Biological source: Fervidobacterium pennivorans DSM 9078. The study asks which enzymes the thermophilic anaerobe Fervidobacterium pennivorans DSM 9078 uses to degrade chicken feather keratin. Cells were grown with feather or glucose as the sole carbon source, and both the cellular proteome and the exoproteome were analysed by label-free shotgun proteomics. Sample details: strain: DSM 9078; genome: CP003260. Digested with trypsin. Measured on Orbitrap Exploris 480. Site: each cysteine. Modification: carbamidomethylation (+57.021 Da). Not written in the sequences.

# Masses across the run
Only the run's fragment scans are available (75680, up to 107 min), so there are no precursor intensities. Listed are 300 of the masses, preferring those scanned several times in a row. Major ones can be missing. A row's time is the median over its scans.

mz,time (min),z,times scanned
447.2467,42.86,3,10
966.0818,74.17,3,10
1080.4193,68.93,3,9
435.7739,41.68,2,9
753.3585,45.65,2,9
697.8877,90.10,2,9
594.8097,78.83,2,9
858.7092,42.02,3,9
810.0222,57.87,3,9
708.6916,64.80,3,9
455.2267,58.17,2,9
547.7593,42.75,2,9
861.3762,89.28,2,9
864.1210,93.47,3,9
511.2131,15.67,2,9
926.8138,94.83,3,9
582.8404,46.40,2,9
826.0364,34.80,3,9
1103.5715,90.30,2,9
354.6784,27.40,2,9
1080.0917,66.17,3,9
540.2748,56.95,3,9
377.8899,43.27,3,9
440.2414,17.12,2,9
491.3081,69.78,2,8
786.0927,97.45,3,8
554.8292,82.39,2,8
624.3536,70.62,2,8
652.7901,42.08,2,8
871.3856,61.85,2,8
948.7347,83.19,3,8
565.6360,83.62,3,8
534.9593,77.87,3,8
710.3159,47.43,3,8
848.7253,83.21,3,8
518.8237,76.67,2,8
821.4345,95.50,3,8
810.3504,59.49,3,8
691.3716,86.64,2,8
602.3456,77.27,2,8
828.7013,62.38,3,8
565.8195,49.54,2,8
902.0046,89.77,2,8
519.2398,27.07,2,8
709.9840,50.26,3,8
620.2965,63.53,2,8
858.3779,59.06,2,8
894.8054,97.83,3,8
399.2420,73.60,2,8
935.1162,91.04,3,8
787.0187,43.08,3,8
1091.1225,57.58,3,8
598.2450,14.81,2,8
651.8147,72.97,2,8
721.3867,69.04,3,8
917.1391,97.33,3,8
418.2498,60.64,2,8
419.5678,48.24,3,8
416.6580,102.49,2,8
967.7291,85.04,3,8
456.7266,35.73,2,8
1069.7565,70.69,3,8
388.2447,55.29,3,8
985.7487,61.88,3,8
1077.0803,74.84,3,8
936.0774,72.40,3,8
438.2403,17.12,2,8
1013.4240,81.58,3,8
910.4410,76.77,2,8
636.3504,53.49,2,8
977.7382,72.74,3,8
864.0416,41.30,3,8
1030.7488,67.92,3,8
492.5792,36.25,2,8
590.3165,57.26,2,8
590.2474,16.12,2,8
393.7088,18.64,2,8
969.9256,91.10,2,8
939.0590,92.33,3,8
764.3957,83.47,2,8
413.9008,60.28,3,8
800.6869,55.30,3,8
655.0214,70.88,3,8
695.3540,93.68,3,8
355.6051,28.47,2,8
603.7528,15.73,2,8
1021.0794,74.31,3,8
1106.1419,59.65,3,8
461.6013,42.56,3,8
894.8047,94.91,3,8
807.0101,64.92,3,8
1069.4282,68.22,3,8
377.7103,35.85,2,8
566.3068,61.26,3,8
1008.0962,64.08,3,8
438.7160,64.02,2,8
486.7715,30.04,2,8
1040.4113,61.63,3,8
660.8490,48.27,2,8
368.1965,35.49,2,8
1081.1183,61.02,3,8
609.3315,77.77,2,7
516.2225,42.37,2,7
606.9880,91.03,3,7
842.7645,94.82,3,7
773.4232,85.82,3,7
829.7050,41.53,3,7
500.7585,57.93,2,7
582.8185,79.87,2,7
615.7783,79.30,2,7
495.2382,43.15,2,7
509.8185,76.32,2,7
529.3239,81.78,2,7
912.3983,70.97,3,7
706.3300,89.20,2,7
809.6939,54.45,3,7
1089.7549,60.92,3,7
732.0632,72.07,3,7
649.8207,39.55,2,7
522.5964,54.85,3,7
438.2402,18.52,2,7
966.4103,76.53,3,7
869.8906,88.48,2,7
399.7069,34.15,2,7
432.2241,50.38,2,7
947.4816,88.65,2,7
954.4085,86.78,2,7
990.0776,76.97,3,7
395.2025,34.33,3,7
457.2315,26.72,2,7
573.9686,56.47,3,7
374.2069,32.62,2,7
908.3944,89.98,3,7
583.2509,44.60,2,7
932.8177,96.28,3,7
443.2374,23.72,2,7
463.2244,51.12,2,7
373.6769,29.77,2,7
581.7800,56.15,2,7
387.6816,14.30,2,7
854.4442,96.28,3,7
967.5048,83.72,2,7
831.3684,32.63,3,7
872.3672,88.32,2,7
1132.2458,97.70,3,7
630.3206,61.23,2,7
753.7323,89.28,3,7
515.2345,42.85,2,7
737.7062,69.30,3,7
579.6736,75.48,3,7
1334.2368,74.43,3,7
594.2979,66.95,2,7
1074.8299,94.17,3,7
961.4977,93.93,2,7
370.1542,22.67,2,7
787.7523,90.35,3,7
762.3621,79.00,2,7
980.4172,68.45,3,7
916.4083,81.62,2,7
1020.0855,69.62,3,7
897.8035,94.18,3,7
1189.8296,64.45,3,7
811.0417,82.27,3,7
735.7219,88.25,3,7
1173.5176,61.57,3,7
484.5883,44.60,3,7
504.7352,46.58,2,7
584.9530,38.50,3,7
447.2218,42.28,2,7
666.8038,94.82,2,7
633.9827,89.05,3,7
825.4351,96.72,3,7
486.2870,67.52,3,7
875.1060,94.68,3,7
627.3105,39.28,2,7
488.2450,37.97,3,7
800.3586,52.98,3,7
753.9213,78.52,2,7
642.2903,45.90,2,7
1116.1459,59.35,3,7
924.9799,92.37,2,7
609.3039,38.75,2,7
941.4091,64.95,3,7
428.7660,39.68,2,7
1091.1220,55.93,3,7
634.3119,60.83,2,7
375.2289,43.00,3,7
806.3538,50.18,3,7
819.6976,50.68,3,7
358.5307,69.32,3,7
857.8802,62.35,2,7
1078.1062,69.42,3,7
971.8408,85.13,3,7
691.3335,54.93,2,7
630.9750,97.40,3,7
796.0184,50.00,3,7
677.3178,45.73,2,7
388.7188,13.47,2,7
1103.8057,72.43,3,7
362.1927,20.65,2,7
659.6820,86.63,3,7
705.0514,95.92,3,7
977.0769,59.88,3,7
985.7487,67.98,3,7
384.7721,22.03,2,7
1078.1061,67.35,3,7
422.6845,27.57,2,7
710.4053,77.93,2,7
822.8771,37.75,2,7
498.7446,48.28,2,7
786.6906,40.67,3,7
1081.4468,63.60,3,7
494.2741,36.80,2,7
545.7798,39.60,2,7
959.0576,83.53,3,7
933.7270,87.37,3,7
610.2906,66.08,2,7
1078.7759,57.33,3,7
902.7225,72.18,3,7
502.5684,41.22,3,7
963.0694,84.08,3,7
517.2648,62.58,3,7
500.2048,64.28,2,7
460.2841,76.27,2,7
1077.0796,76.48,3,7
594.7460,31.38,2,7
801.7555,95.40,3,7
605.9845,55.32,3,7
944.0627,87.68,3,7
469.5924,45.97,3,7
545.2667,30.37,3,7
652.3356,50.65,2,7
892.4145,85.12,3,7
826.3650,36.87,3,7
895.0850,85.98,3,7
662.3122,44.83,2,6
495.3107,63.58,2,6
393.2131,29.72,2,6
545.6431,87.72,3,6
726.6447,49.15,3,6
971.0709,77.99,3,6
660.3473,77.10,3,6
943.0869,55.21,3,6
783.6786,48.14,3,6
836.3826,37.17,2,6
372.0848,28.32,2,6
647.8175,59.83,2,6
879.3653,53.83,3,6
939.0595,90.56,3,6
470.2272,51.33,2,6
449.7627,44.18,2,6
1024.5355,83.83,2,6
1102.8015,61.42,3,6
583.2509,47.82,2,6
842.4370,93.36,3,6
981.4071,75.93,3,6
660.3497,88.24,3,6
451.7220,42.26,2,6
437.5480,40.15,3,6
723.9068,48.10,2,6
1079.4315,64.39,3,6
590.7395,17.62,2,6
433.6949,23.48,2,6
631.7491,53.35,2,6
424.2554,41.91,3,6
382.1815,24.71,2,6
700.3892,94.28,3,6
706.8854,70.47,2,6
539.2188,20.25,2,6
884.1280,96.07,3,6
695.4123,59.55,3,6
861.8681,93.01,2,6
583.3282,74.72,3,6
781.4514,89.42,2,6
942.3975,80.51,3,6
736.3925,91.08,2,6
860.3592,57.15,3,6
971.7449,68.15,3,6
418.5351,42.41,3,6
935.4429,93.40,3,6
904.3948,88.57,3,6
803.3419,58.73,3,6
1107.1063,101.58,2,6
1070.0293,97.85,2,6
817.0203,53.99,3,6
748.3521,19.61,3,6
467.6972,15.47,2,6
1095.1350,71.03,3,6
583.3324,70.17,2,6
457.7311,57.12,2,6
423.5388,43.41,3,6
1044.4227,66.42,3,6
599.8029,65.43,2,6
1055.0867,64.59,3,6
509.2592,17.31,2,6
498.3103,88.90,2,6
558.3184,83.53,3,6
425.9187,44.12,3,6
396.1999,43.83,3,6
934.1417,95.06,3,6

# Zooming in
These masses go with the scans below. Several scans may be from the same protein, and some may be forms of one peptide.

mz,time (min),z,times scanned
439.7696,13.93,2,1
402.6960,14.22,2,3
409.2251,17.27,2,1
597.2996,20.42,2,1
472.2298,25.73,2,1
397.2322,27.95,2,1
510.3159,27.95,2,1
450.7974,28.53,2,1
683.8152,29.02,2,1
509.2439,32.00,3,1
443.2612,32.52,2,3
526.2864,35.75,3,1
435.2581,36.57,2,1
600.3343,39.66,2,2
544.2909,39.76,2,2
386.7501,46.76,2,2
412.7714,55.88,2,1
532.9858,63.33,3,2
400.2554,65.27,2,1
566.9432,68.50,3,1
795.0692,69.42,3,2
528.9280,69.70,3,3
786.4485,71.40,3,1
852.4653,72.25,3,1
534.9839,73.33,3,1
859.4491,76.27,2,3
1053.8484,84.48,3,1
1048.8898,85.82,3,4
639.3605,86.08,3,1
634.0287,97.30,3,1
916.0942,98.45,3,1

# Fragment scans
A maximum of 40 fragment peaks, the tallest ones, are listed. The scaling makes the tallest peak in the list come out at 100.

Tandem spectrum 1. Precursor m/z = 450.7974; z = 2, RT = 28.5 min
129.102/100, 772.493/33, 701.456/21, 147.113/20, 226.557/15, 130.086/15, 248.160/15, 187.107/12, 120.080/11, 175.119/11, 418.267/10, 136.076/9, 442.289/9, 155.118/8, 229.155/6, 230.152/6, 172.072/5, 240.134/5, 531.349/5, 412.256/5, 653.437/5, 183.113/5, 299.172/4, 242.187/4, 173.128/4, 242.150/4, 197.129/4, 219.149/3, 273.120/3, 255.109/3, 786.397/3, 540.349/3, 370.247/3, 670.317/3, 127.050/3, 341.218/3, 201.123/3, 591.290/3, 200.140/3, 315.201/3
What it could be:
* KAGLIGLTK	99%
From: Ketoreductase domain-containing protein (Ferpe_0886, H9UBV5)
Interpreted peaks: 129.102 y1-H2O; 130.086 y1-NH3; 147.113 y1; 183.113 b2-NH3; 200.140 b2; 201.123 y4-NH3²⁺; 230.152 y2-H2O; 240.134 b3-NH3; 242.150 AGL internal; 248.160 y2; 341.218 GLIG internal; 370.247 b4; 418.267 y4; 442.289 p-NH3²⁺; 531.349 y5; 540.349 b6; 653.437 b7; 701.456 y7; 772.493 y8

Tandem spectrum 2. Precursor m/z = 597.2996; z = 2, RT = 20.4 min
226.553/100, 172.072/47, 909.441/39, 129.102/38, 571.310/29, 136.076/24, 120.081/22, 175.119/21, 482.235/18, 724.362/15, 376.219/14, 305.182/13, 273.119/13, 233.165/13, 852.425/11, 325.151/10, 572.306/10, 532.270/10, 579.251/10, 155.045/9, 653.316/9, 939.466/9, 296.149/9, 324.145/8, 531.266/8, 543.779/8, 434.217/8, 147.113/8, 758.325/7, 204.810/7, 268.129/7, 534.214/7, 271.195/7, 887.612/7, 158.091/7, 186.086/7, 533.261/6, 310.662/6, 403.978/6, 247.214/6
What it could be:
* GNIGQANYAASK	99%
From: Ketoreductase domain-containing protein (Ferpe_0886, H9UBV5)
Interpreted peaks: 129.102 y1-H2O; 136.076 immonium Y; 147.113 y1; 155.045 b2-NH3; 172.072 b2; 268.129 b3-NH3; 305.182 y3; 325.151 b4-NH3; 376.219 y4; 724.362 y7; 852.425 y8; 909.441 y9

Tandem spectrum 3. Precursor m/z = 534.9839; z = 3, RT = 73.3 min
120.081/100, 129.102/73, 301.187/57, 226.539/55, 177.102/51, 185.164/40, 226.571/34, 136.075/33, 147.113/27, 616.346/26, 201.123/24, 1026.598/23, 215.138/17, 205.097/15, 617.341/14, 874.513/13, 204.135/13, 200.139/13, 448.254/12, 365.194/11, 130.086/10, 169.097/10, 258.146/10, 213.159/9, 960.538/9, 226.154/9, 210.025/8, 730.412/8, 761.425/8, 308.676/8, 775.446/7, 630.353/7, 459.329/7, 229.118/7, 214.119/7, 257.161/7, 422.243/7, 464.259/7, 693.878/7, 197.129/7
What it could be:
* IVNIHPSLLPAFPGK	99%
From: Phosphoribosylglycinamide formyltransferase (purN, H9UES1)
Interpreted peaks: 120.081 immonium F; 129.102 y1-H2O; 130.086 y1-NH3; 147.113 y1; 169.097 PA internal; 185.164 a2; 201.123 SL internal; 204.135 y2; 213.159 b2; 214.119 VN internal; 301.187 y3; 308.676 y6²⁺; 365.194 NIH internal; 448.254 y4; 464.259 VNIH internal; 616.346 y6; 761.425 b7; 874.513 b8; 1026.598 y10

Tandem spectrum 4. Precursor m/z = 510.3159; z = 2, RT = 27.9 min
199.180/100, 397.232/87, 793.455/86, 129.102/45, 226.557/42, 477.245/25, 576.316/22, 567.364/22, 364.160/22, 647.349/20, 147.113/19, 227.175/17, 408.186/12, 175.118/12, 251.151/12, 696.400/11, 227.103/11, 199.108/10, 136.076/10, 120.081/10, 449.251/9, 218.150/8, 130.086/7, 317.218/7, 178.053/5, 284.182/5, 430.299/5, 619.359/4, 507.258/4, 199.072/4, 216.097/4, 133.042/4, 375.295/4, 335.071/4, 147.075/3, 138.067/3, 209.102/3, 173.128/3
What it could be:
* IIPEHIVAK	99%
From: Phosphoribosylglycinamide formyltransferase (purN, H9UES1)
Interpreted peaks: 129.102 y1-H2O; 130.086 y1-NH3; 147.113 y1; 199.108 PE-CO internal; 199.180 a2; 218.150 y2; 227.103 PE internal; 227.175 b2; 251.151 HI internal; 284.182 y5²⁺; 317.218 y3; 364.160 PEH internal; 397.232 y7²⁺; 430.299 y4; 477.245 IPEH internal; 567.364 y5; 576.316 PEHIV internal; 647.349 PEHIVA internal; 696.400 y6; 793.455 y7

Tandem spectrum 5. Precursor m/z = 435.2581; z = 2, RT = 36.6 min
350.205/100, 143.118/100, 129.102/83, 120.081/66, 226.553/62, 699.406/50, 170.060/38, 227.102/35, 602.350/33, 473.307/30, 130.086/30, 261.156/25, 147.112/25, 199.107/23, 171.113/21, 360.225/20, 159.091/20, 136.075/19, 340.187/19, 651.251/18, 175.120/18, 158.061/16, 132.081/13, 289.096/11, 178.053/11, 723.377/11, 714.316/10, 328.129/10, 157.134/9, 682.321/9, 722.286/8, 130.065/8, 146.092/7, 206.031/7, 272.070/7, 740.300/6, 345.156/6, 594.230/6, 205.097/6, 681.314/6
What it could be:
* AVPELVGGK	99%
From: ABC-type spermidine/putrescine transport system, permease component I (Ferpe_0170, H9U9X8)
Interpreted peaks: 129.102 y1-H2O; 130.086 y1-NH3; 143.118 a2; 147.112 y1; 171.113 b2; 199.107 PE-CO internal; 227.102 PE internal; 261.156 y3; 340.187 PEL internal; 350.205 y7²⁺; 360.225 y4; 473.307 y5; 602.350 y6; 699.406 y7

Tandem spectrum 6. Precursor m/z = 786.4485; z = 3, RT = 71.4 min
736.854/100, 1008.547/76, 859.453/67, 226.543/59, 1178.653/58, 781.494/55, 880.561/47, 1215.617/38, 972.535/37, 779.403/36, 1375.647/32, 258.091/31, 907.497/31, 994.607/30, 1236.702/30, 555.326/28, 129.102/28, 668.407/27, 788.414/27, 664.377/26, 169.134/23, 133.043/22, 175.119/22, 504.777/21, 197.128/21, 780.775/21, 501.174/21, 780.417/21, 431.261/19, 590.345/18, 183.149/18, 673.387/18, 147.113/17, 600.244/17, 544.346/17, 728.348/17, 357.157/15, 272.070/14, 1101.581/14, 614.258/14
What it could be:
* LGRIDILVNNAGITKDNLVYR	99%
From: Ketoreductase domain-containing protein (Ferpe_0886, H9UBV5)
Interpreted peaks: 175.119 y1; 504.777 y8²⁺; 555.326 b5; 590.345 b11²⁺; 664.377 y5; 668.407 b6; 779.403 y6; 780.417 y14-NH3²⁺; 780.775 p-NH3³⁺; 781.494 b7; 880.561 b8; 907.497 y7; 994.607 b9; 1008.547 y8; 1178.653 y10; 1236.702 b12
Further peaks fit a co-eluting peptide: VPCNEIADELGNLK [z=2] - 147.113 y1; 197.128 b2; 357.157 b3; 431.261 y4; 544.346 y5; 600.244 b5; 673.387 y6; 788.414 y7; 859.453 y8; 972.535 y9; 1101.581 y10; 1215.617 y11; 1375.647 y12

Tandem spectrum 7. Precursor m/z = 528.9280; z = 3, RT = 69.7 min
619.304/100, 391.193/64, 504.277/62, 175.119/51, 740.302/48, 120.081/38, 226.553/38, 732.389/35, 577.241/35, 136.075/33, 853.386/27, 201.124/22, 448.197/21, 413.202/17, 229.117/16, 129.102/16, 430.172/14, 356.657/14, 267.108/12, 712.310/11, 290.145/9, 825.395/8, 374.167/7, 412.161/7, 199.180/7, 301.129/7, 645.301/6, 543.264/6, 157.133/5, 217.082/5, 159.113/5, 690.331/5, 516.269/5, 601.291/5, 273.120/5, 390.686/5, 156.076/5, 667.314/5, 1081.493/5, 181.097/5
What it could be:
* FYHEYILDITDR	99%
From: Ketoreductase domain-containing protein (Ferpe_0886, H9UBV5)
Interpreted peaks: 120.081 immonium F; 136.075 immonium Y; 175.119 y1; 201.124 LD-CO internal; 217.082 TD internal; 229.117 LD internal; 267.108 HE internal; 273.120 y2-NH3; 290.145 y2; 301.129 YH internal; 374.167 y3-NH3; 391.193 y3; 412.161 YHE-H2O internal; 430.172 YHE internal; 448.197 b3; 504.277 y4; 577.241 b4; 601.291 y5-H2O; 619.304 y5; 712.310 a5; 732.389 y6; 740.302 b5; 825.395 a6; 853.386 b6; 1081.493 b8

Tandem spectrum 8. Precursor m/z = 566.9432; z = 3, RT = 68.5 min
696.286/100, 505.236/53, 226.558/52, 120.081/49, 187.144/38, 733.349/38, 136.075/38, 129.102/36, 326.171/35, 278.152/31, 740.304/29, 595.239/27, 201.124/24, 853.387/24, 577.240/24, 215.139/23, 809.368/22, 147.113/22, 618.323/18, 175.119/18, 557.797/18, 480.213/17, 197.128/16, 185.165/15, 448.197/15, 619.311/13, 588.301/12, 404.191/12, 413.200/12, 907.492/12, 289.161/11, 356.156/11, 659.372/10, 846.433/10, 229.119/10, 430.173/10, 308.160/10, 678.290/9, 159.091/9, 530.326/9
Relative to scan 7, the neutral mass is about 114.05 Da heavier. Recurring here: scan 7's b3, b4, b5 and b6. Shifted by that mass: that scan's y1 to 289.161 (y2 here), y2 to 404.191 (y3 here), y3 to 505.236 (y4 here), y4 to 618.323 (y5 here), y5 to 733.349 (y6 here).
What it could be:
* FYHEYILDITDRN	99%
From: Ketoreductase domain-containing protein (Ferpe_0886, H9UBV5)
Interpreted peaks: 120.081 immonium F; 136.075 immonium Y; 289.161 y2; 404.191 y3; 430.173 YHE internal; 448.197 b3; 505.236 y4; 577.240 b4; 618.323 y5; 733.349 y6; 740.304 b5; 846.433 y7; 853.387 b6

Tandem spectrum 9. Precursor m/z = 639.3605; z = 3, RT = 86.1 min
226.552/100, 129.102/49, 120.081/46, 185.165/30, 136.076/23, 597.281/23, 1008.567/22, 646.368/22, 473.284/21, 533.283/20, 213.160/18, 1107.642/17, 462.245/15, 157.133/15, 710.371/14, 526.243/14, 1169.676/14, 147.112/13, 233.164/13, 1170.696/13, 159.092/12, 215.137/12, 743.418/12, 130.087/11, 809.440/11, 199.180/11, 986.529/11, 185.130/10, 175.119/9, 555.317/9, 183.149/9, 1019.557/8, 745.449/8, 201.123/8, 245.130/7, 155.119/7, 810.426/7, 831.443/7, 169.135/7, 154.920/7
What it could be:
* VINDLKPDLVVLAGFM(+15.99)R	99%
From: Phosphoribosylglycinamide formyltransferase (purN, H9UES1)
Interpreted peaks: 120.081 immonium F; 175.119 y1; 185.165 a2; 213.160 b2; 462.245 y4-CH4SO; 526.243 y4; 533.283 y5-CH4SO; 555.317 b5; 597.281 y5; 646.368 y6-CH4SO; 710.371 y6; 809.440 y7; 1008.567 b9; 1107.642 b10

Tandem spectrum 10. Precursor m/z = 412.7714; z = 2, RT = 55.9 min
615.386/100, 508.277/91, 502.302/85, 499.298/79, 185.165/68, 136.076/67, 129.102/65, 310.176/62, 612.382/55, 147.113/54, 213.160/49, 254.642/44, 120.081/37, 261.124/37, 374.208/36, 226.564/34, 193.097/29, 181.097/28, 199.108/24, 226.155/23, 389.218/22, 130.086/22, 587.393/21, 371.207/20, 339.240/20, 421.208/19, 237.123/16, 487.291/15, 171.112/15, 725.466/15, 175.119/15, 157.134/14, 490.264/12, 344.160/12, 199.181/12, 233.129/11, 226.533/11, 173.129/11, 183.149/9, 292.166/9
What it could be:
* VLLPNIR	95%
From: ABC-type spermidine/putrescine transport system, permease component I (Ferpe_0170, H9U9X8)
Interpreted peaks: 175.119 y1; 185.165 a2; 213.160 b2; 499.298 y4; 612.382 y5; 725.466 y6
Further peaks fit a co-eluting peptide: KPYILLPTYK [z=3] - 147.113 y1; 226.155 b2; 310.176 y2; 389.218 b3; 502.302 b4; 508.277 y4; 615.386 b5

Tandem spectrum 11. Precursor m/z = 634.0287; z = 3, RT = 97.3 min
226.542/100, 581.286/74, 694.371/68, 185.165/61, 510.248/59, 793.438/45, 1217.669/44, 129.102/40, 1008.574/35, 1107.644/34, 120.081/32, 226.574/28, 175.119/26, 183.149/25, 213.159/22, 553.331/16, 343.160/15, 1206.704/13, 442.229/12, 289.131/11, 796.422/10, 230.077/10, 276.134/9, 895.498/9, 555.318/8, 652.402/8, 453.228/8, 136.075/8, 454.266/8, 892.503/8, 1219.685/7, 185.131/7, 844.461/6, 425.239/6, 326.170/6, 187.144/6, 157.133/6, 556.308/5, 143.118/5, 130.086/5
Relative to scan 9, this peptide measures about 16.00 Da lighter. Shared peaks include that scan's b2, b5, b9, b10 and y1. Moved by the same mass: scan 9's y4 to 510.248, y5 to 581.286, y6 to 694.371, y7 to 793.438.
What it could be:
* VINDLKPDLVVLAGFMR	99%
From: Phosphoribosylglycinamide formyltransferase (purN, H9UES1)
Interpreted peaks: 120.081 immonium F; 175.119 y1; 185.165 a2; 213.159 b2; 230.077 ND internal; 276.134 AGF internal; 289.131 y2-NH3; 326.170 PDL internal; 343.160 IND internal; 425.239 PDLV internal; 442.229 b4; 453.228 y3; 454.266 DLKP internal; 510.248 y4; 555.318 b5; 581.286 y5; 694.371 y6; 793.438 y7; 844.461 y15²⁺; 892.503 y8; 895.498 b8; 1008.574 b9; 1107.644 b10; 1206.704 b11; 1217.669 y11

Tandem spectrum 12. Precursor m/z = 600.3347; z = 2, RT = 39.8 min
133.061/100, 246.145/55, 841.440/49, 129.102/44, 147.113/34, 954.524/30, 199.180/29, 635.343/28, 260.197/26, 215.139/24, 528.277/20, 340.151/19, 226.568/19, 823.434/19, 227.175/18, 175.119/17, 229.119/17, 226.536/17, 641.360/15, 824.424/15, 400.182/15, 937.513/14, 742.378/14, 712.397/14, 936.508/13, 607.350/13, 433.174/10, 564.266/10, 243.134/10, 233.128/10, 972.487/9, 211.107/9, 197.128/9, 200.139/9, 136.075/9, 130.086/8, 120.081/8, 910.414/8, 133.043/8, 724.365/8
What it could be:
* EIAKNEGVIIN	99%
From: Ketoreductase domain-containing protein (Ferpe_0886, H9UBV5)
Interpreted peaks: 133.061 y1; 199.180 II-CO internal; 200.139 AK internal; 215.139 a2; 227.175 II internal; 229.119 y2-NH3; 243.134 b2; 246.145 y2; 400.182 NEGV internal; 724.365 b7-H2O; 742.378 b7; 823.434 b8-H2O; 841.440 b8; 936.508 b9-H2O; 937.513 b9-H2O M+1; 954.524 b9

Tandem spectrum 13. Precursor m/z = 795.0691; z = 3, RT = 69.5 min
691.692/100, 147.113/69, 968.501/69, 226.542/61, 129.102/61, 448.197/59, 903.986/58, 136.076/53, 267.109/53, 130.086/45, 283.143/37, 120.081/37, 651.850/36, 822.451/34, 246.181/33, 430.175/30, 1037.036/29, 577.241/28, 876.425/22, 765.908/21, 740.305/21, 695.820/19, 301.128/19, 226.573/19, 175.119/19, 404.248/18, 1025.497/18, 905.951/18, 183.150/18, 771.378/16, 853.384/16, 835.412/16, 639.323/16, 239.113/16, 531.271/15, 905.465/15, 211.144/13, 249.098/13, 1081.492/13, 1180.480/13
Compared with scan 8, the neutral mass is about 684.38 Da heavier. The peaks in common include scan 8's b3, b4, b5 and b6.
What it could be:
* FYHEYILDITDRNAVESAVK	99%
From: Ketoreductase domain-containing protein (Ferpe_0886, H9UBV5)
Interpreted peaks: 120.081 immonium F; 129.102 y1-H2O; 130.086 y1-NH3; 136.076 immonium Y; 147.113 y1; 239.113 HE-CO internal; 246.181 y2; 249.098 HE-H2O internal; 267.109 HE internal; 283.143 a2; 301.128 YH internal; 404.248 y4; 430.175 YHE internal; 448.197 b3; 577.241 b4; 639.323 b10-H2O²⁺; 651.850 y12²⁺; 691.692 y18³⁺; 740.305 b5; 765.908 y14²⁺; 822.451 y15²⁺; 853.384 b6; 876.425 b14²⁺; 903.986 y16²⁺; 968.501 y17²⁺; 1025.497 b17-NH3²⁺; 1037.036 y18²⁺; 1081.492 b8

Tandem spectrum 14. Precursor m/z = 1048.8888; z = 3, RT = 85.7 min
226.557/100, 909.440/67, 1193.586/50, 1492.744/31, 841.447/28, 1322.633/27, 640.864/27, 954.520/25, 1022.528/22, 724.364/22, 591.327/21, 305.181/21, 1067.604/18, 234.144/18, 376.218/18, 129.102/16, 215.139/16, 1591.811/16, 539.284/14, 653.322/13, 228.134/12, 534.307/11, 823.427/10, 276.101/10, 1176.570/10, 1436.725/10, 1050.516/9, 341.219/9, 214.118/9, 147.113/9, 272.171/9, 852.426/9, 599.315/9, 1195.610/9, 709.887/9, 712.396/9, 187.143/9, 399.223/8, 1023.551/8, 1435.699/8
Relative to scan 2, the neutral mass is about 1951.06 Da heavier. Shared peaks include that scan's y1, y3, y4, y7, y8 and y9.
What it could be:
* EIAKNEGVIINVSSVVGLEGNIGQANYAASK	99%
From: Ketoreductase domain-containing protein (Ferpe_0886, H9UBV5)
Interpreted peaks: 129.102 y1-H2O; 147.113 y1; 214.118 NV internal; 215.139 a2; 228.134 IN internal; 234.144 y2; 305.181 y3; 341.219 IIN internal; 376.218 y4; 399.223 EGVI internal; 534.307 b10²⁺; 539.284 y5; 591.327 b11²⁺; 640.864 b12²⁺; 653.322 y6; 724.364 y7; 823.427 b8-H2O; 841.447 b8; 852.426 y8; 909.440 y9; 954.520 b9; 1022.528 y10; 1067.604 b10; 1176.570 y12-NH3; 1193.586 y12; 1322.633 y13; 1435.699 y14; 1492.744 y15; 1591.811 y16

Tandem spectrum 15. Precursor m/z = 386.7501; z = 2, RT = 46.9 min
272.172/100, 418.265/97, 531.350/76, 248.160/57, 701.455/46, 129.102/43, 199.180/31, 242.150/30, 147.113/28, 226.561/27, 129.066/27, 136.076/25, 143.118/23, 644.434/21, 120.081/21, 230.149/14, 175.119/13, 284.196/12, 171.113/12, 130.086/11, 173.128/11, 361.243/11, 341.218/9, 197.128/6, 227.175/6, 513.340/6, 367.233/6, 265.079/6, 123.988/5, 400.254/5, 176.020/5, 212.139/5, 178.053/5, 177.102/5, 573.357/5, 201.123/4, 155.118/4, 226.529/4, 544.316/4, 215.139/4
Relative to scan 1, the neutral mass is about 128.09 Da lighter. Shared peaks include scan 1's y1, y2, y4, y5 and y7. Moved by the same mass: scan 1's b4 to 242.150 (b3 here).
What it could be:
* AGLIGLTK	99%
From: Ketoreductase domain-containing protein (Ferpe_0886, H9UBV5)
Interpreted peaks: 129.066 b2; 129.102 y1-H2O; 130.086 y1-NH3; 143.118 GL-CO internal; 147.113 y1; 171.113 GL internal; 197.128 LT-H2O internal; 199.180 LI-CO internal; 201.123 y4-NH3²⁺; 215.139 LT internal; 227.175 LI internal; 230.149 y2-H2O; 242.150 b3; 248.160 y2; 284.196 GLI internal; 341.218 GLIG internal; 361.243 y3; 400.254 y4-H2O; 418.265 y4; 513.340 y5-H2O; 531.350 y5; 644.434 y6; 701.455 y7

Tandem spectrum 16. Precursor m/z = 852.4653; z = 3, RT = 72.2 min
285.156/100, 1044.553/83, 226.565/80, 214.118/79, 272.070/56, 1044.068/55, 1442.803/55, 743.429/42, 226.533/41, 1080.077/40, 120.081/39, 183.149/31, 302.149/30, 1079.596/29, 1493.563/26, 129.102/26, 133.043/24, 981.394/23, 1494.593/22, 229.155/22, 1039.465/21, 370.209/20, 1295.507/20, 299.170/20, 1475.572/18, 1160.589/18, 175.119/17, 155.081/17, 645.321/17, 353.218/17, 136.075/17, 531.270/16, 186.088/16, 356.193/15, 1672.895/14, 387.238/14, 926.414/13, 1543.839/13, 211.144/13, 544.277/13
What it could be:
* VNAIAPGFIETPMTEKLPEEIKK	90%
From: Ketoreductase domain-containing protein (Ferpe_0886, H9UBV5)
Interpreted peaks: 120.081 immonium F; 129.102 y1-H2O; 214.118 b2; 285.156 b3; 299.170 NAI internal; 302.149 PGF internal; 353.218 AIAP internal; 370.209 NAIA internal; 544.277 PGFIE internal; 743.429 y6; 1044.068 y18²⁺; 1079.596 y19²⁺; 1442.803 y12; 1543.839 y13; 1672.895 y14

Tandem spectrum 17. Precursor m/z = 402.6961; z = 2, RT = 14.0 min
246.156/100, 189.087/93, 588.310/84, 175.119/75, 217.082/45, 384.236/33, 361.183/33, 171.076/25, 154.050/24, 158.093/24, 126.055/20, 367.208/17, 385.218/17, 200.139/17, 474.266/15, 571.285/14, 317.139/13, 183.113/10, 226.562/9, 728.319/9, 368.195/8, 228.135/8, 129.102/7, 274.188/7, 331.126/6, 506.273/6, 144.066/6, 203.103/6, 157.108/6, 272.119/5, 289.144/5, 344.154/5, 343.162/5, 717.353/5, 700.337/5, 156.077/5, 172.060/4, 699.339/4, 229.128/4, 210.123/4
What it could be:
* SENIDAR	99%
From: Ketoreductase domain-containing protein (Ferpe_0886, H9UBV5)
Interpreted peaks: 157.108 y1-H2O; 158.093 y1-NH3; 175.119 y1; 189.087 a2; 200.139 NI-CO internal; 217.082 b2; 228.135 NI internal; 229.128 y2-NH3; 246.156 y2; 331.126 b3; 343.162 NID internal; 344.154 y3-NH3; 361.183 y3; 474.266 y4; 571.285 y5-NH3; 588.310 y5; 699.339 y6-H2O; 717.353 y6

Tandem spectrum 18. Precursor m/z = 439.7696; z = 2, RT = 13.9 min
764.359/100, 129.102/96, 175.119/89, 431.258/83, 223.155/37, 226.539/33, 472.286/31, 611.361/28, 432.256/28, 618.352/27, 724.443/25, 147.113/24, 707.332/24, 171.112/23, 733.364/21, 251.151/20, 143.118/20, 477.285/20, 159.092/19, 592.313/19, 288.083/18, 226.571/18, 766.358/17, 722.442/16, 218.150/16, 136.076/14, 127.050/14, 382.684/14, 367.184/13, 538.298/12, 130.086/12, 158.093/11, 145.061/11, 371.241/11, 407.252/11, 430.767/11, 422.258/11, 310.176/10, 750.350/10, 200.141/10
What it could be:
* HIRPLSR	80%
* something unlisted	20%
From: ABC-type spermidine/putrescine transport system, permease component I (Ferpe_0170, H9U9X8), if the peptide is right
Interpreted peaks: 158.093 y1-NH3; 175.119 y1; 223.155 a2; 251.151 b2; 371.241 y6²⁺; 407.252 b3; 430.767 p-H2O²⁺; 431.258 p-NH3²⁺; 472.286 y4; 611.361 y5-NH3; 724.443 y6-NH3

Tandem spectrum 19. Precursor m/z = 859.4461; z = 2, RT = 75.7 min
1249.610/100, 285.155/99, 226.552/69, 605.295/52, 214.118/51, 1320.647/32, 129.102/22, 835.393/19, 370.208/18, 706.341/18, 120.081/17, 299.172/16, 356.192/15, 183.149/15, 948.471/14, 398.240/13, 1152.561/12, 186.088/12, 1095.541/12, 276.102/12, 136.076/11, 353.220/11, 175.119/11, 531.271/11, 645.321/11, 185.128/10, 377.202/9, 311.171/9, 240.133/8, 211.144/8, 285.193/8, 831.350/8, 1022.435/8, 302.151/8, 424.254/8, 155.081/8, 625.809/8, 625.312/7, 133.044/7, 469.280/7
Compared with scan 16, this peptide measures about 837.50 Da lighter. Recurring here: scan 16's b2 and b3. Shifted by that mass, divided by the ion's charge: scan 16's y12 to 605.295 (y5 here), y13 to 706.341 (y6 here), y14 to 835.393 (y7 here), y18²⁺ to 625.312 (y11²⁺ here).
What it could be:
* VNAIAPGFIETPMTEK	99%
From: Ketoreductase domain-containing protein (Ferpe_0886, H9UBV5)
Interpreted peaks: 120.081 immonium F; 129.102 y1-H2O; 155.081 PG internal; 185.128 AI internal; 186.088 NA internal; 214.118 b2; 285.155 b3; 299.172 NAI internal; 302.151 PGF internal; 353.220 AIAP internal; 370.208 NAIA internal; 377.202 y3; 398.240 b4; 469.280 b5; 605.295 y5; 625.312 y11²⁺; 625.809 y11²⁺ M+1; 645.321 PGFIET internal; 706.341 y6; 835.393 y7; 948.471 y8; 1095.541 y9; 1152.561 y10; 1249.610 y11; 1320.647 y12

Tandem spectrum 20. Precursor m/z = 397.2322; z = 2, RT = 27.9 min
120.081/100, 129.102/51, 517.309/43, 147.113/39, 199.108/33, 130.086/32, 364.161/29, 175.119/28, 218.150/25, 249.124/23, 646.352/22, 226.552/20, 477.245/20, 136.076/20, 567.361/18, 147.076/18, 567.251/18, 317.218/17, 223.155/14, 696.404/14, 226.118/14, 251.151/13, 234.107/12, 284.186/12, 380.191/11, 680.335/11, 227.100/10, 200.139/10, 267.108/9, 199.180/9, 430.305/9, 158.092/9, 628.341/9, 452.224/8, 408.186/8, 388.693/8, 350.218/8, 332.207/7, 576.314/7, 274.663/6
Relative to scan 4, this peptide measures about 226.17 Da lighter. Recurring here: that scan's y1, y2, y3, y4, y5, y5²⁺ and y6.
What it could be:
* PEHIVAK	99%
From: Phosphoribosylglycinamide formyltransferase (purN, H9UES1)
Interpreted peaks: 129.102 y1-H2O; 130.086 y1-NH3; 147.113 y1; 199.108 a2; 200.139 y2-H2O; 218.150 y2; 227.100 b2; 284.186 y5²⁺; 317.218 y3; 350.218 HIV internal; 364.161 b3; 380.191 EHI internal; 430.305 y4; 477.245 b4; 567.361 y5; 576.314 b5; 696.404 y6

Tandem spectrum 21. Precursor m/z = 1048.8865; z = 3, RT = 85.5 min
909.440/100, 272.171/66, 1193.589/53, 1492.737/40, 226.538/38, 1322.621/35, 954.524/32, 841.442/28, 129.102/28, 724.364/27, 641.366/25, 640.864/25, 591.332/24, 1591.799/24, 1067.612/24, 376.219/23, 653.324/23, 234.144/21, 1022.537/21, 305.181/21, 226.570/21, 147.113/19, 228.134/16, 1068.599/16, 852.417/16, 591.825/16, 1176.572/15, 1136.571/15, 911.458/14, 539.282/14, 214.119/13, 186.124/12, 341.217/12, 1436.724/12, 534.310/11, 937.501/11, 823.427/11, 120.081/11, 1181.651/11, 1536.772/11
The same precursor as scan 14 and at about the same time. Recurring here: scan 14's y7, y8, y9, y10, y12, y13, y15 and y16.
What it could be:
* EIAKNEGVIINVSSVVGLEGNIGQANYAASK	99%
From: Ketoreductase domain-containing protein (Ferpe_0886, H9UBV5)
Interpreted peaks: 129.102 y1-H2O; 147.113 y1; 186.124 NV-CO internal; 214.119 NV internal; 228.134 IN internal; 234.144 y2; 305.181 y3; 341.217 IIN internal; 376.219 y4; 534.310 b10²⁺; 539.282 y5; 591.332 b11²⁺; 640.864 b12²⁺; 641.366 b12²⁺ M+1; 653.324 y6; 724.364 y7; 823.427 b8-H2O; 841.442 b8; 852.417 y8; 909.440 y9; 937.501 b9-NH3; 954.524 b9; 1022.537 y10; 1067.612 b10; 1136.571 y11; 1176.572 y12-NH3; 1181.651 b11; 1193.589 y12; 1322.621 y13; 1492.737 y15; 1591.799 y16

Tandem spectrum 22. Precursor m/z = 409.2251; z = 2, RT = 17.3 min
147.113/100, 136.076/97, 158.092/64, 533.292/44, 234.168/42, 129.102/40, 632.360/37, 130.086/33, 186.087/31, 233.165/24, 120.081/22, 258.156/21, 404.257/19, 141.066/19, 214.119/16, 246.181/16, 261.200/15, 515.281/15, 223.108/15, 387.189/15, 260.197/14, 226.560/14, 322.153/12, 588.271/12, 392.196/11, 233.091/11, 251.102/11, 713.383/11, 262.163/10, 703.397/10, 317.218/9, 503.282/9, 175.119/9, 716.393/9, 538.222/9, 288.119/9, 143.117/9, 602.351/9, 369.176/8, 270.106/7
What it could be:
* NAVESAVK	99%
From: Ketoreductase domain-containing protein (Ferpe_0886, H9UBV5)
Interpreted peaks: 129.102 y1-H2O; 130.086 y1-NH3; 147.113 y1; 158.092 a2; 186.087 b2; 246.181 y2; 270.106 ESA-H2O internal; 288.119 ESA internal; 317.218 y3; 387.189 AVES internal; 515.281 y5-H2O; 533.292 y5; 632.360 y6; 703.397 y7

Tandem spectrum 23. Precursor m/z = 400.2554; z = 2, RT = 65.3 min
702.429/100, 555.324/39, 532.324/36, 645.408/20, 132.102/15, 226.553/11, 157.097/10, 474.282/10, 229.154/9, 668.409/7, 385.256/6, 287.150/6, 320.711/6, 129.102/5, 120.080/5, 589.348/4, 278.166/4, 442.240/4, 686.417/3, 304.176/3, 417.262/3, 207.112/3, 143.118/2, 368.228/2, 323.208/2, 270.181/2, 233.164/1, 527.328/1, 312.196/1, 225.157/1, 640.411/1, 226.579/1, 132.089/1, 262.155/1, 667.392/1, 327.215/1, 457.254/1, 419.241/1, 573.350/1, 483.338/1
What it could be:
* LGRIDIL	85%
* something unlisted	15%
From: Ketoreductase domain-containing protein (Ferpe_0886, H9UBV5)
Interpreted peaks: 132.102 y1; 143.118 a2; 278.166 b5²⁺; 327.215 b3; 442.240 GRID internal; 527.328 a5; 555.324 b5; 640.411 a6; 668.409 b6; 686.417 y6

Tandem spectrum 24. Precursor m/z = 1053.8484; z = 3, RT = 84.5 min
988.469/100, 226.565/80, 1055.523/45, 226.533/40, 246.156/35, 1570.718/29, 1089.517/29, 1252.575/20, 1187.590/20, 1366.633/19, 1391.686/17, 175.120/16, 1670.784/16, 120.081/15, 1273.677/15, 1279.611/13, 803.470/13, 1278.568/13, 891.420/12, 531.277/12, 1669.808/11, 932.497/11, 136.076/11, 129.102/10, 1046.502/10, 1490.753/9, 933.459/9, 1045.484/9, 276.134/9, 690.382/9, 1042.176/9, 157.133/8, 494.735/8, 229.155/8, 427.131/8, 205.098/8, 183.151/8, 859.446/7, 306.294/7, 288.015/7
What it could be:
* AITKEFIEEGCIVVGFNYTPSSENIDAR	99%
From: Ketoreductase domain-containing protein (Ferpe_0886, H9UBV5)
Interpreted peaks: 120.081 immonium F; 136.076 immonium Y; 157.133 a2; 175.120 y1; 205.098 GF internal; 246.156 y2; 494.735 y9²⁺; 531.277 b9²⁺; 690.382 b6; 803.470 b7; 891.420 y8; 932.497 b8; 988.469 y9; 1089.517 y10; 1252.575 y11; 1366.633 y12; 1391.686 b12; 1490.753 b13; 1570.718 y14; 1669.808 y15

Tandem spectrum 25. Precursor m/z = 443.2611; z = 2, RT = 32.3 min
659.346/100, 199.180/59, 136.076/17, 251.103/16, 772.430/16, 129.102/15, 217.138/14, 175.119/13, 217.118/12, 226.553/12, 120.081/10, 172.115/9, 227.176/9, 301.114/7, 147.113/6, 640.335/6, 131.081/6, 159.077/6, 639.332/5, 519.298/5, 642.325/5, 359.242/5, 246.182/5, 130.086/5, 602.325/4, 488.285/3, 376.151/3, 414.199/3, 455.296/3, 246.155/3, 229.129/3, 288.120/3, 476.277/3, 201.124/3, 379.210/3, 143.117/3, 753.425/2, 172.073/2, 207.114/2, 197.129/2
What it could be:
* LIGNEIAR	99%
From: ABC-type spermidine/putrescine transport system, permease component I (Ferpe_0170, H9U9X8)
Interpreted peaks: 172.073 GN internal; 175.119 y1; 199.180 a2; 227.176 b2; 229.129 y2-NH3; 246.155 y2; 301.114 GNE internal; 359.242 y3; 414.199 IGNE internal; 488.285 y4; 602.325 y5; 642.325 y6-NH3; 659.346 y6; 772.430 y7

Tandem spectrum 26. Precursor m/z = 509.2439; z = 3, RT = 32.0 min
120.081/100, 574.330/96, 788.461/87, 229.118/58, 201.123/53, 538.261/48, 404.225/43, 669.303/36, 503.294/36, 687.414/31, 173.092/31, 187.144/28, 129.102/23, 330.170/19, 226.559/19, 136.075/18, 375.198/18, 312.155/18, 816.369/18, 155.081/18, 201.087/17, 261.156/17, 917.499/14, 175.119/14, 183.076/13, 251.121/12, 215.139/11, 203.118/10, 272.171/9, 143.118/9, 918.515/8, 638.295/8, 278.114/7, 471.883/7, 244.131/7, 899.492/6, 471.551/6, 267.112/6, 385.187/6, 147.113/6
What it could be:
* IHELEHENYWR	60%
* something unlisted	40%
From: Phosphoribosylglycinamide formyltransferase (purN, H9UES1), if the peptide is right
Interpreted peaks: 136.075 immonium Y; 175.119 y1; 471.551 y10³⁺; 471.883 y10³⁺ M+1; 638.295 y4
Further peaks fit a co-eluting peptide: EAFMYNNK [z=2] - 147.113 y1; 201.087 b2; 261.156 y2; 375.198 y3; 538.261 y4; 669.303 y5; 816.369 y6

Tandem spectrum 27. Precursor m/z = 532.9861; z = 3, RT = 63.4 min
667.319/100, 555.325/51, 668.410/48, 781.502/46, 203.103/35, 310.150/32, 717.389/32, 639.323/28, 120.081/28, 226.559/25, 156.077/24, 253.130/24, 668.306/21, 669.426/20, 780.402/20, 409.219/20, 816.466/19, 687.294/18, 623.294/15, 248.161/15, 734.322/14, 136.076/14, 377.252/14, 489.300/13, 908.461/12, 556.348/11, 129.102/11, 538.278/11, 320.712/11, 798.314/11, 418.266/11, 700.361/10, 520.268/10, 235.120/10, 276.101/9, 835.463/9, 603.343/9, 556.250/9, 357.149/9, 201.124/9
Relative to scan 6, the neutral mass is about 760.39 Da lighter. The peaks in common include that scan's b5, b6 and b7. Moved by the same mass: scan 6's y8 to 248.161 (y2 here), y10 to 418.266 (y4 here).
What it could be:
* LGRIDILVNNAGITK	99%
From: Ketoreductase domain-containing protein (Ferpe_0886, H9UBV5)
Interpreted peaks: 129.102 y1-H2O; 201.124 y4-NH3²⁺; 248.161 y2; 418.266 y4; 489.300 y5; 555.325 b5; 603.343 y6; 668.410 b6; 700.361 y7-NH3; 717.389 y7; 781.502 b7; 816.466 y8

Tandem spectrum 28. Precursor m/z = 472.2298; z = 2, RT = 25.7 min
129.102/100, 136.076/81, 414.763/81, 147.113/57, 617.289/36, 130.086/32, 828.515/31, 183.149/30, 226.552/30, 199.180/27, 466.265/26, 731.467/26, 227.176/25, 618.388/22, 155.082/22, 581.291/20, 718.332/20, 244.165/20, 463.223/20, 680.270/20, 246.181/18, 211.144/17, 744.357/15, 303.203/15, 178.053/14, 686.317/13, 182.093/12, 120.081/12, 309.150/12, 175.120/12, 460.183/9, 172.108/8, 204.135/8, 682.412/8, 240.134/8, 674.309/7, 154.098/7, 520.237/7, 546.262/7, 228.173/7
What it could be:
* QAYDYGVK	99%
From: Phosphoribosylglycinamide formyltransferase (purN, H9UES1)
Interpreted peaks: 129.102 y1-H2O; 130.086 y1-NH3; 136.076 immonium Y; 147.113 y1; 172.108 a2; 182.093 b2-H2O; 228.173 y2-H2O; 246.181 y2; 303.203 y3; 460.183 b4-H2O; 463.223 p-H2O²⁺; 466.265 y4; 581.291 y5; 680.270 b6-H2O; 744.357 y6

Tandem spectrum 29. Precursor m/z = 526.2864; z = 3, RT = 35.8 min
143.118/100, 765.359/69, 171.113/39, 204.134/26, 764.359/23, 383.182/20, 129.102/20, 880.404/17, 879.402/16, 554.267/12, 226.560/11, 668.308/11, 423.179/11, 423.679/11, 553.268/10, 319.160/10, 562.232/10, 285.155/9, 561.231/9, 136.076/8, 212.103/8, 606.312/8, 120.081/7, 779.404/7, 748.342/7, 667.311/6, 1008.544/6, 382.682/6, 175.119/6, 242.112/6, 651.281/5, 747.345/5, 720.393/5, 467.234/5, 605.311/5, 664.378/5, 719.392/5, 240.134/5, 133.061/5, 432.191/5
Against scan 6, the neutral mass is about 780.49 Da lighter. Shared peaks include that scan's y1, y5, y6 and y8.
What it could be:
* VNNAGITKDNLVYR	80%
* something unlisted	20%
From: Ketoreductase domain-containing protein (Ferpe_0886, H9UBV5), if the peptide is right
Interpreted peaks: 136.076 immonium Y; 175.119 y1; 664.378 y5; 779.404 y6; 1008.544 y8

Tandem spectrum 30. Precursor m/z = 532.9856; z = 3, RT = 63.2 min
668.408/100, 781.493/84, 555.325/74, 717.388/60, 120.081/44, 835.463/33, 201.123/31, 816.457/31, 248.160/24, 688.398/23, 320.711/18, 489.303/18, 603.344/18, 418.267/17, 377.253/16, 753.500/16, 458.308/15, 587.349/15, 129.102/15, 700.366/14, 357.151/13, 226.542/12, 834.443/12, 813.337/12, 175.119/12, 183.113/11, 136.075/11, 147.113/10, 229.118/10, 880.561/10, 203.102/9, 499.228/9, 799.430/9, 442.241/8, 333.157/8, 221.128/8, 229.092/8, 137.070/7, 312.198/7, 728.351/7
Same precursor as scan 27 and at about the same time. Recurring here: scan 27's b6, b7, y2, y4, y5, y6, y7 and y8.
What it could be:
* LGRIDILVNNAGITK	99%
From: Ketoreductase domain-containing protein (Ferpe_0886, H9UBV5)
Interpreted peaks: 129.102 y1-H2O; 147.113 y1; 201.123 y4-NH3²⁺; 229.092 NN internal; 229.118 ID internal; 248.160 y2; 357.151 NNAG internal; 418.267 y4; 442.241 GRID internal; 489.303 y5; 555.325 b5; 603.344 y6; 668.408 b6; 700.366 y7-NH3; 717.388 y7; 753.500 a7; 781.493 b7; 799.430 y8-NH3; 816.457 y8; 880.561 b8

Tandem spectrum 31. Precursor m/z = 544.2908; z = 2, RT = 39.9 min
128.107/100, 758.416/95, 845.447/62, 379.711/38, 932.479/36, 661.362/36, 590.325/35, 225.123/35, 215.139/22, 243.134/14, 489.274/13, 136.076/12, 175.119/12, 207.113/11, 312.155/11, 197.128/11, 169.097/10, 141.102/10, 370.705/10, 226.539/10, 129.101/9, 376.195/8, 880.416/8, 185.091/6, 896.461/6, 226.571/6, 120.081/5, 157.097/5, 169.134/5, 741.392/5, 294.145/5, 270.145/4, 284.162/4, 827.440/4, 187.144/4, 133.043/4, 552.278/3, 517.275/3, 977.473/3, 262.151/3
What it could be:
* ELENILNSR	85%
* something unlisted	15%
From: Glycosyltransferase (ENT78_09315, A0A7V4NG58)
Interpreted peaks: 175.119 y1; 215.139 a2; 225.123 b2-H2O; 243.134 b2; 262.151 y2; 376.195 y3; 489.274 y4; 827.440 y7-H2O; 845.447 y7

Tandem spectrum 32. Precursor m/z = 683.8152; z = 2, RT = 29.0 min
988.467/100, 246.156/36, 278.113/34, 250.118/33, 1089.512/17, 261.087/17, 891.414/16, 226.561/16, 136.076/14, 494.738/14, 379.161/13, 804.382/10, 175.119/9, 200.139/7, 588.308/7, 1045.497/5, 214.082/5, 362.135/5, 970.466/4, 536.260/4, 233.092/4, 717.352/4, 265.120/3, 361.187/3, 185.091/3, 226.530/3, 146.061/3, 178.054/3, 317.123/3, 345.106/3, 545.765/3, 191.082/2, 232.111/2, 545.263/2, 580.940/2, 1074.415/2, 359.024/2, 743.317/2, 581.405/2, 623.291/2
Against scan 17, this peptide measures about 562.24 Da heavier. Recurring here: that scan's y1, y2, y3, y5 and y6.
What it could be:
* NYTPSSENIDAR	99%
From: Ketoreductase domain-containing protein (Ferpe_0886, H9UBV5)
Interpreted peaks: 136.076 immonium Y; 175.119 y1; 185.091 PS internal; 246.156 y2; 250.118 a2; 261.087 b2-NH3; 265.120 YT internal; 278.113 b2; 361.187 y3; 362.135 b3-NH3; 379.161 b3; 494.738 y9²⁺; 536.260 y10-H2O²⁺; 545.263 y10²⁺; 545.765 y10²⁺ M+1; 588.308 y5; 717.352 y6; 804.382 y7; 891.414 y8; 970.466 y9-H2O; 988.467 y9; 1089.512 y10

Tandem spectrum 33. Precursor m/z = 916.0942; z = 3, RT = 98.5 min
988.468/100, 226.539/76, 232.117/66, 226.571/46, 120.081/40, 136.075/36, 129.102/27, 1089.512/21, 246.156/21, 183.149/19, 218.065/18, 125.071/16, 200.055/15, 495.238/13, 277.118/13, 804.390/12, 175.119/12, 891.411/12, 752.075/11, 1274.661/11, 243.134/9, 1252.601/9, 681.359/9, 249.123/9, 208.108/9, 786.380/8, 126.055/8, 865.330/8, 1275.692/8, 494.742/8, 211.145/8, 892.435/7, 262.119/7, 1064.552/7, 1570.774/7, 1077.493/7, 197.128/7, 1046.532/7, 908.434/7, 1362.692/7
Compared with scan 24, this peptide measures about 413.26 Da lighter. The peaks in common include that scan's y1, y2, y8, y9, y9²⁺, y10 and y11. Shifted by that mass: scan 24's b6 to 277.118 (b2 here), b13 to 1077.493 (b9 here).
What it could be:
* EFIEEGCIVVGFNYTPSSENIDAR	90%
From: Ketoreductase domain-containing protein (Ferpe_0886, H9UBV5)
Interpreted peaks: 120.081 immonium F; 136.075 immonium Y; 175.119 y1; 243.134 IE internal; 246.156 y2; 249.123 a2; 262.119 FN internal; 277.118 b2; 494.742 y9²⁺; 786.380 y7-H2O; 804.390 y7; 865.330 b7; 891.411 y8; 988.468 y9; 1077.493 b9; 1089.512 y10; 1252.601 y11

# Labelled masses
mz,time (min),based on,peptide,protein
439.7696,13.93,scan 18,HIRPLSR (uncertain),"ABC-type spermidine/putrescine transport system, permease component I (H9U9X8), if the peptide is right"
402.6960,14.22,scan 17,SENIDAR,Ketoreductase domain-containing protein (H9UBV5)
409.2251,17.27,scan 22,NAVESAVK,Ketoreductase domain-containing protein (H9UBV5)
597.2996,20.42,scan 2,GNIGQANYAASK,Ketoreductase domain-containing protein (H9UBV5)
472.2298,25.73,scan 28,QAYDYGVK,purN
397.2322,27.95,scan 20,PEHIVAK,purN
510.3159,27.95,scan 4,IIPEHIVAK,purN
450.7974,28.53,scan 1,KAGLIGLTK,Ketoreductase domain-containing protein (H9UBV5)
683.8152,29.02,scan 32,NYTPSSENIDAR,Ketoreductase domain-containing protein (H9UBV5)
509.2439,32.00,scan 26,IHELEHENYWR (uncertain),"purN, if the peptide is right"
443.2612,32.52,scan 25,LIGNEIAR,"ABC-type spermidine/putrescine transport system, permease component I (H9U9X8)"
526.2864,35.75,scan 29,VNNAGITKDNLVYR (uncertain),"Ketoreductase domain-containing protein (H9UBV5), if the peptide is right"
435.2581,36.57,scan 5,AVPELVGGK,"ABC-type spermidine/putrescine transport system, permease component I (H9U9X8)"
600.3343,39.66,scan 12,EIAKNEGVIIN,Ketoreductase domain-containing protein (H9UBV5)
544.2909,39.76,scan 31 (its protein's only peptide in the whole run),ELENILNSR,Glycosyltransferase (A0A7V4NG58) (rests on one peptide)
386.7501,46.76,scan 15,AGLIGLTK,Ketoreductase domain-containing protein (H9UBV5)
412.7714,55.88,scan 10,VLLPNIR,"ABC-type spermidine/putrescine transport system, permease component I (H9U9X8)"
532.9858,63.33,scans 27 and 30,LGRIDILVNNAGITK,Ketoreductase domain-containing protein (H9UBV5)
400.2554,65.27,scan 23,LGRIDIL,Ketoreductase domain-containing protein (H9UBV5)
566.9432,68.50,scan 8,FYHEYILDITDRN,Ketoreductase domain-containing protein (H9UBV5)
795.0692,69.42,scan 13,FYHEYILDITDRNAVESAVK,Ketoreductase domain-containing protein (H9UBV5)
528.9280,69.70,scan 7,FYHEYILDITDR,Ketoreductase domain-containing protein (H9UBV5)
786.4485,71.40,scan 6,LGRIDILVNNAGITKDNLVYR,Ketoreductase domain-containing protein (H9UBV5)
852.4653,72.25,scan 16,VNAIAPGFIETPMTEKLPEEIKK,Ketoreductase domain-containing protein (H9UBV5)
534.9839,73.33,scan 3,IVNIHPSLLPAFPGK,purN
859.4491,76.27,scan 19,VNAIAPGFIETPMTEK,Ketoreductase domain-containing protein (H9UBV5)
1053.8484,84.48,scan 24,AITKEFIEEGCIVVGFNYTPSSENIDAR,Ketoreductase domain-containing protein (H9UBV5)
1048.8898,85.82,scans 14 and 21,EIAKNEGVIINVSSVVGLEGNIGQANYAASK,Ketoreductase domain-containing protein (H9UBV5)
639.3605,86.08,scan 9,VINDLKPDLVVLAGFM(+15.99)R,purN
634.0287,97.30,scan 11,VINDLKPDLVVLAGFMR,purN
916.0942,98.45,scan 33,EFIEEGCIVVGFNYTPSSENIDAR,Ketoreductase domain-containing protein (H9UBV5)

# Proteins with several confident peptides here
- Scans 1, 2, 6, 7, 8, 12, 13, 14, 15, 16, 17, 19, 21, 22, 23, 24, 27, 30, 32 and 33: 18 peptides of Ketoreductase domain-containing protein (Ferpe_0886, H9UBV5). These scans cover residues 21-68, 74-94, 121-159 and 172-194 of its 238 residues. Scan 29 may belong here too.
- Scans 3, 4, 9, 11, 20 and 28: 5 peptides of Phosphoribosylglycinamide formyltransferase (purN, H9UES1). These scans cover residues 75-100, 105-119 and 124-131 of its 201 residues. Scan 26 may belong here too.
- Scans 5, 10 and 25: 3 peptides of ABC-type spermidine/putrescine transport system, permease component I (Ferpe_0170, H9U9X8). These scans cover residues 202-208, 227-235 and 239-246 of its 285 residues. Scan 18 may belong here too.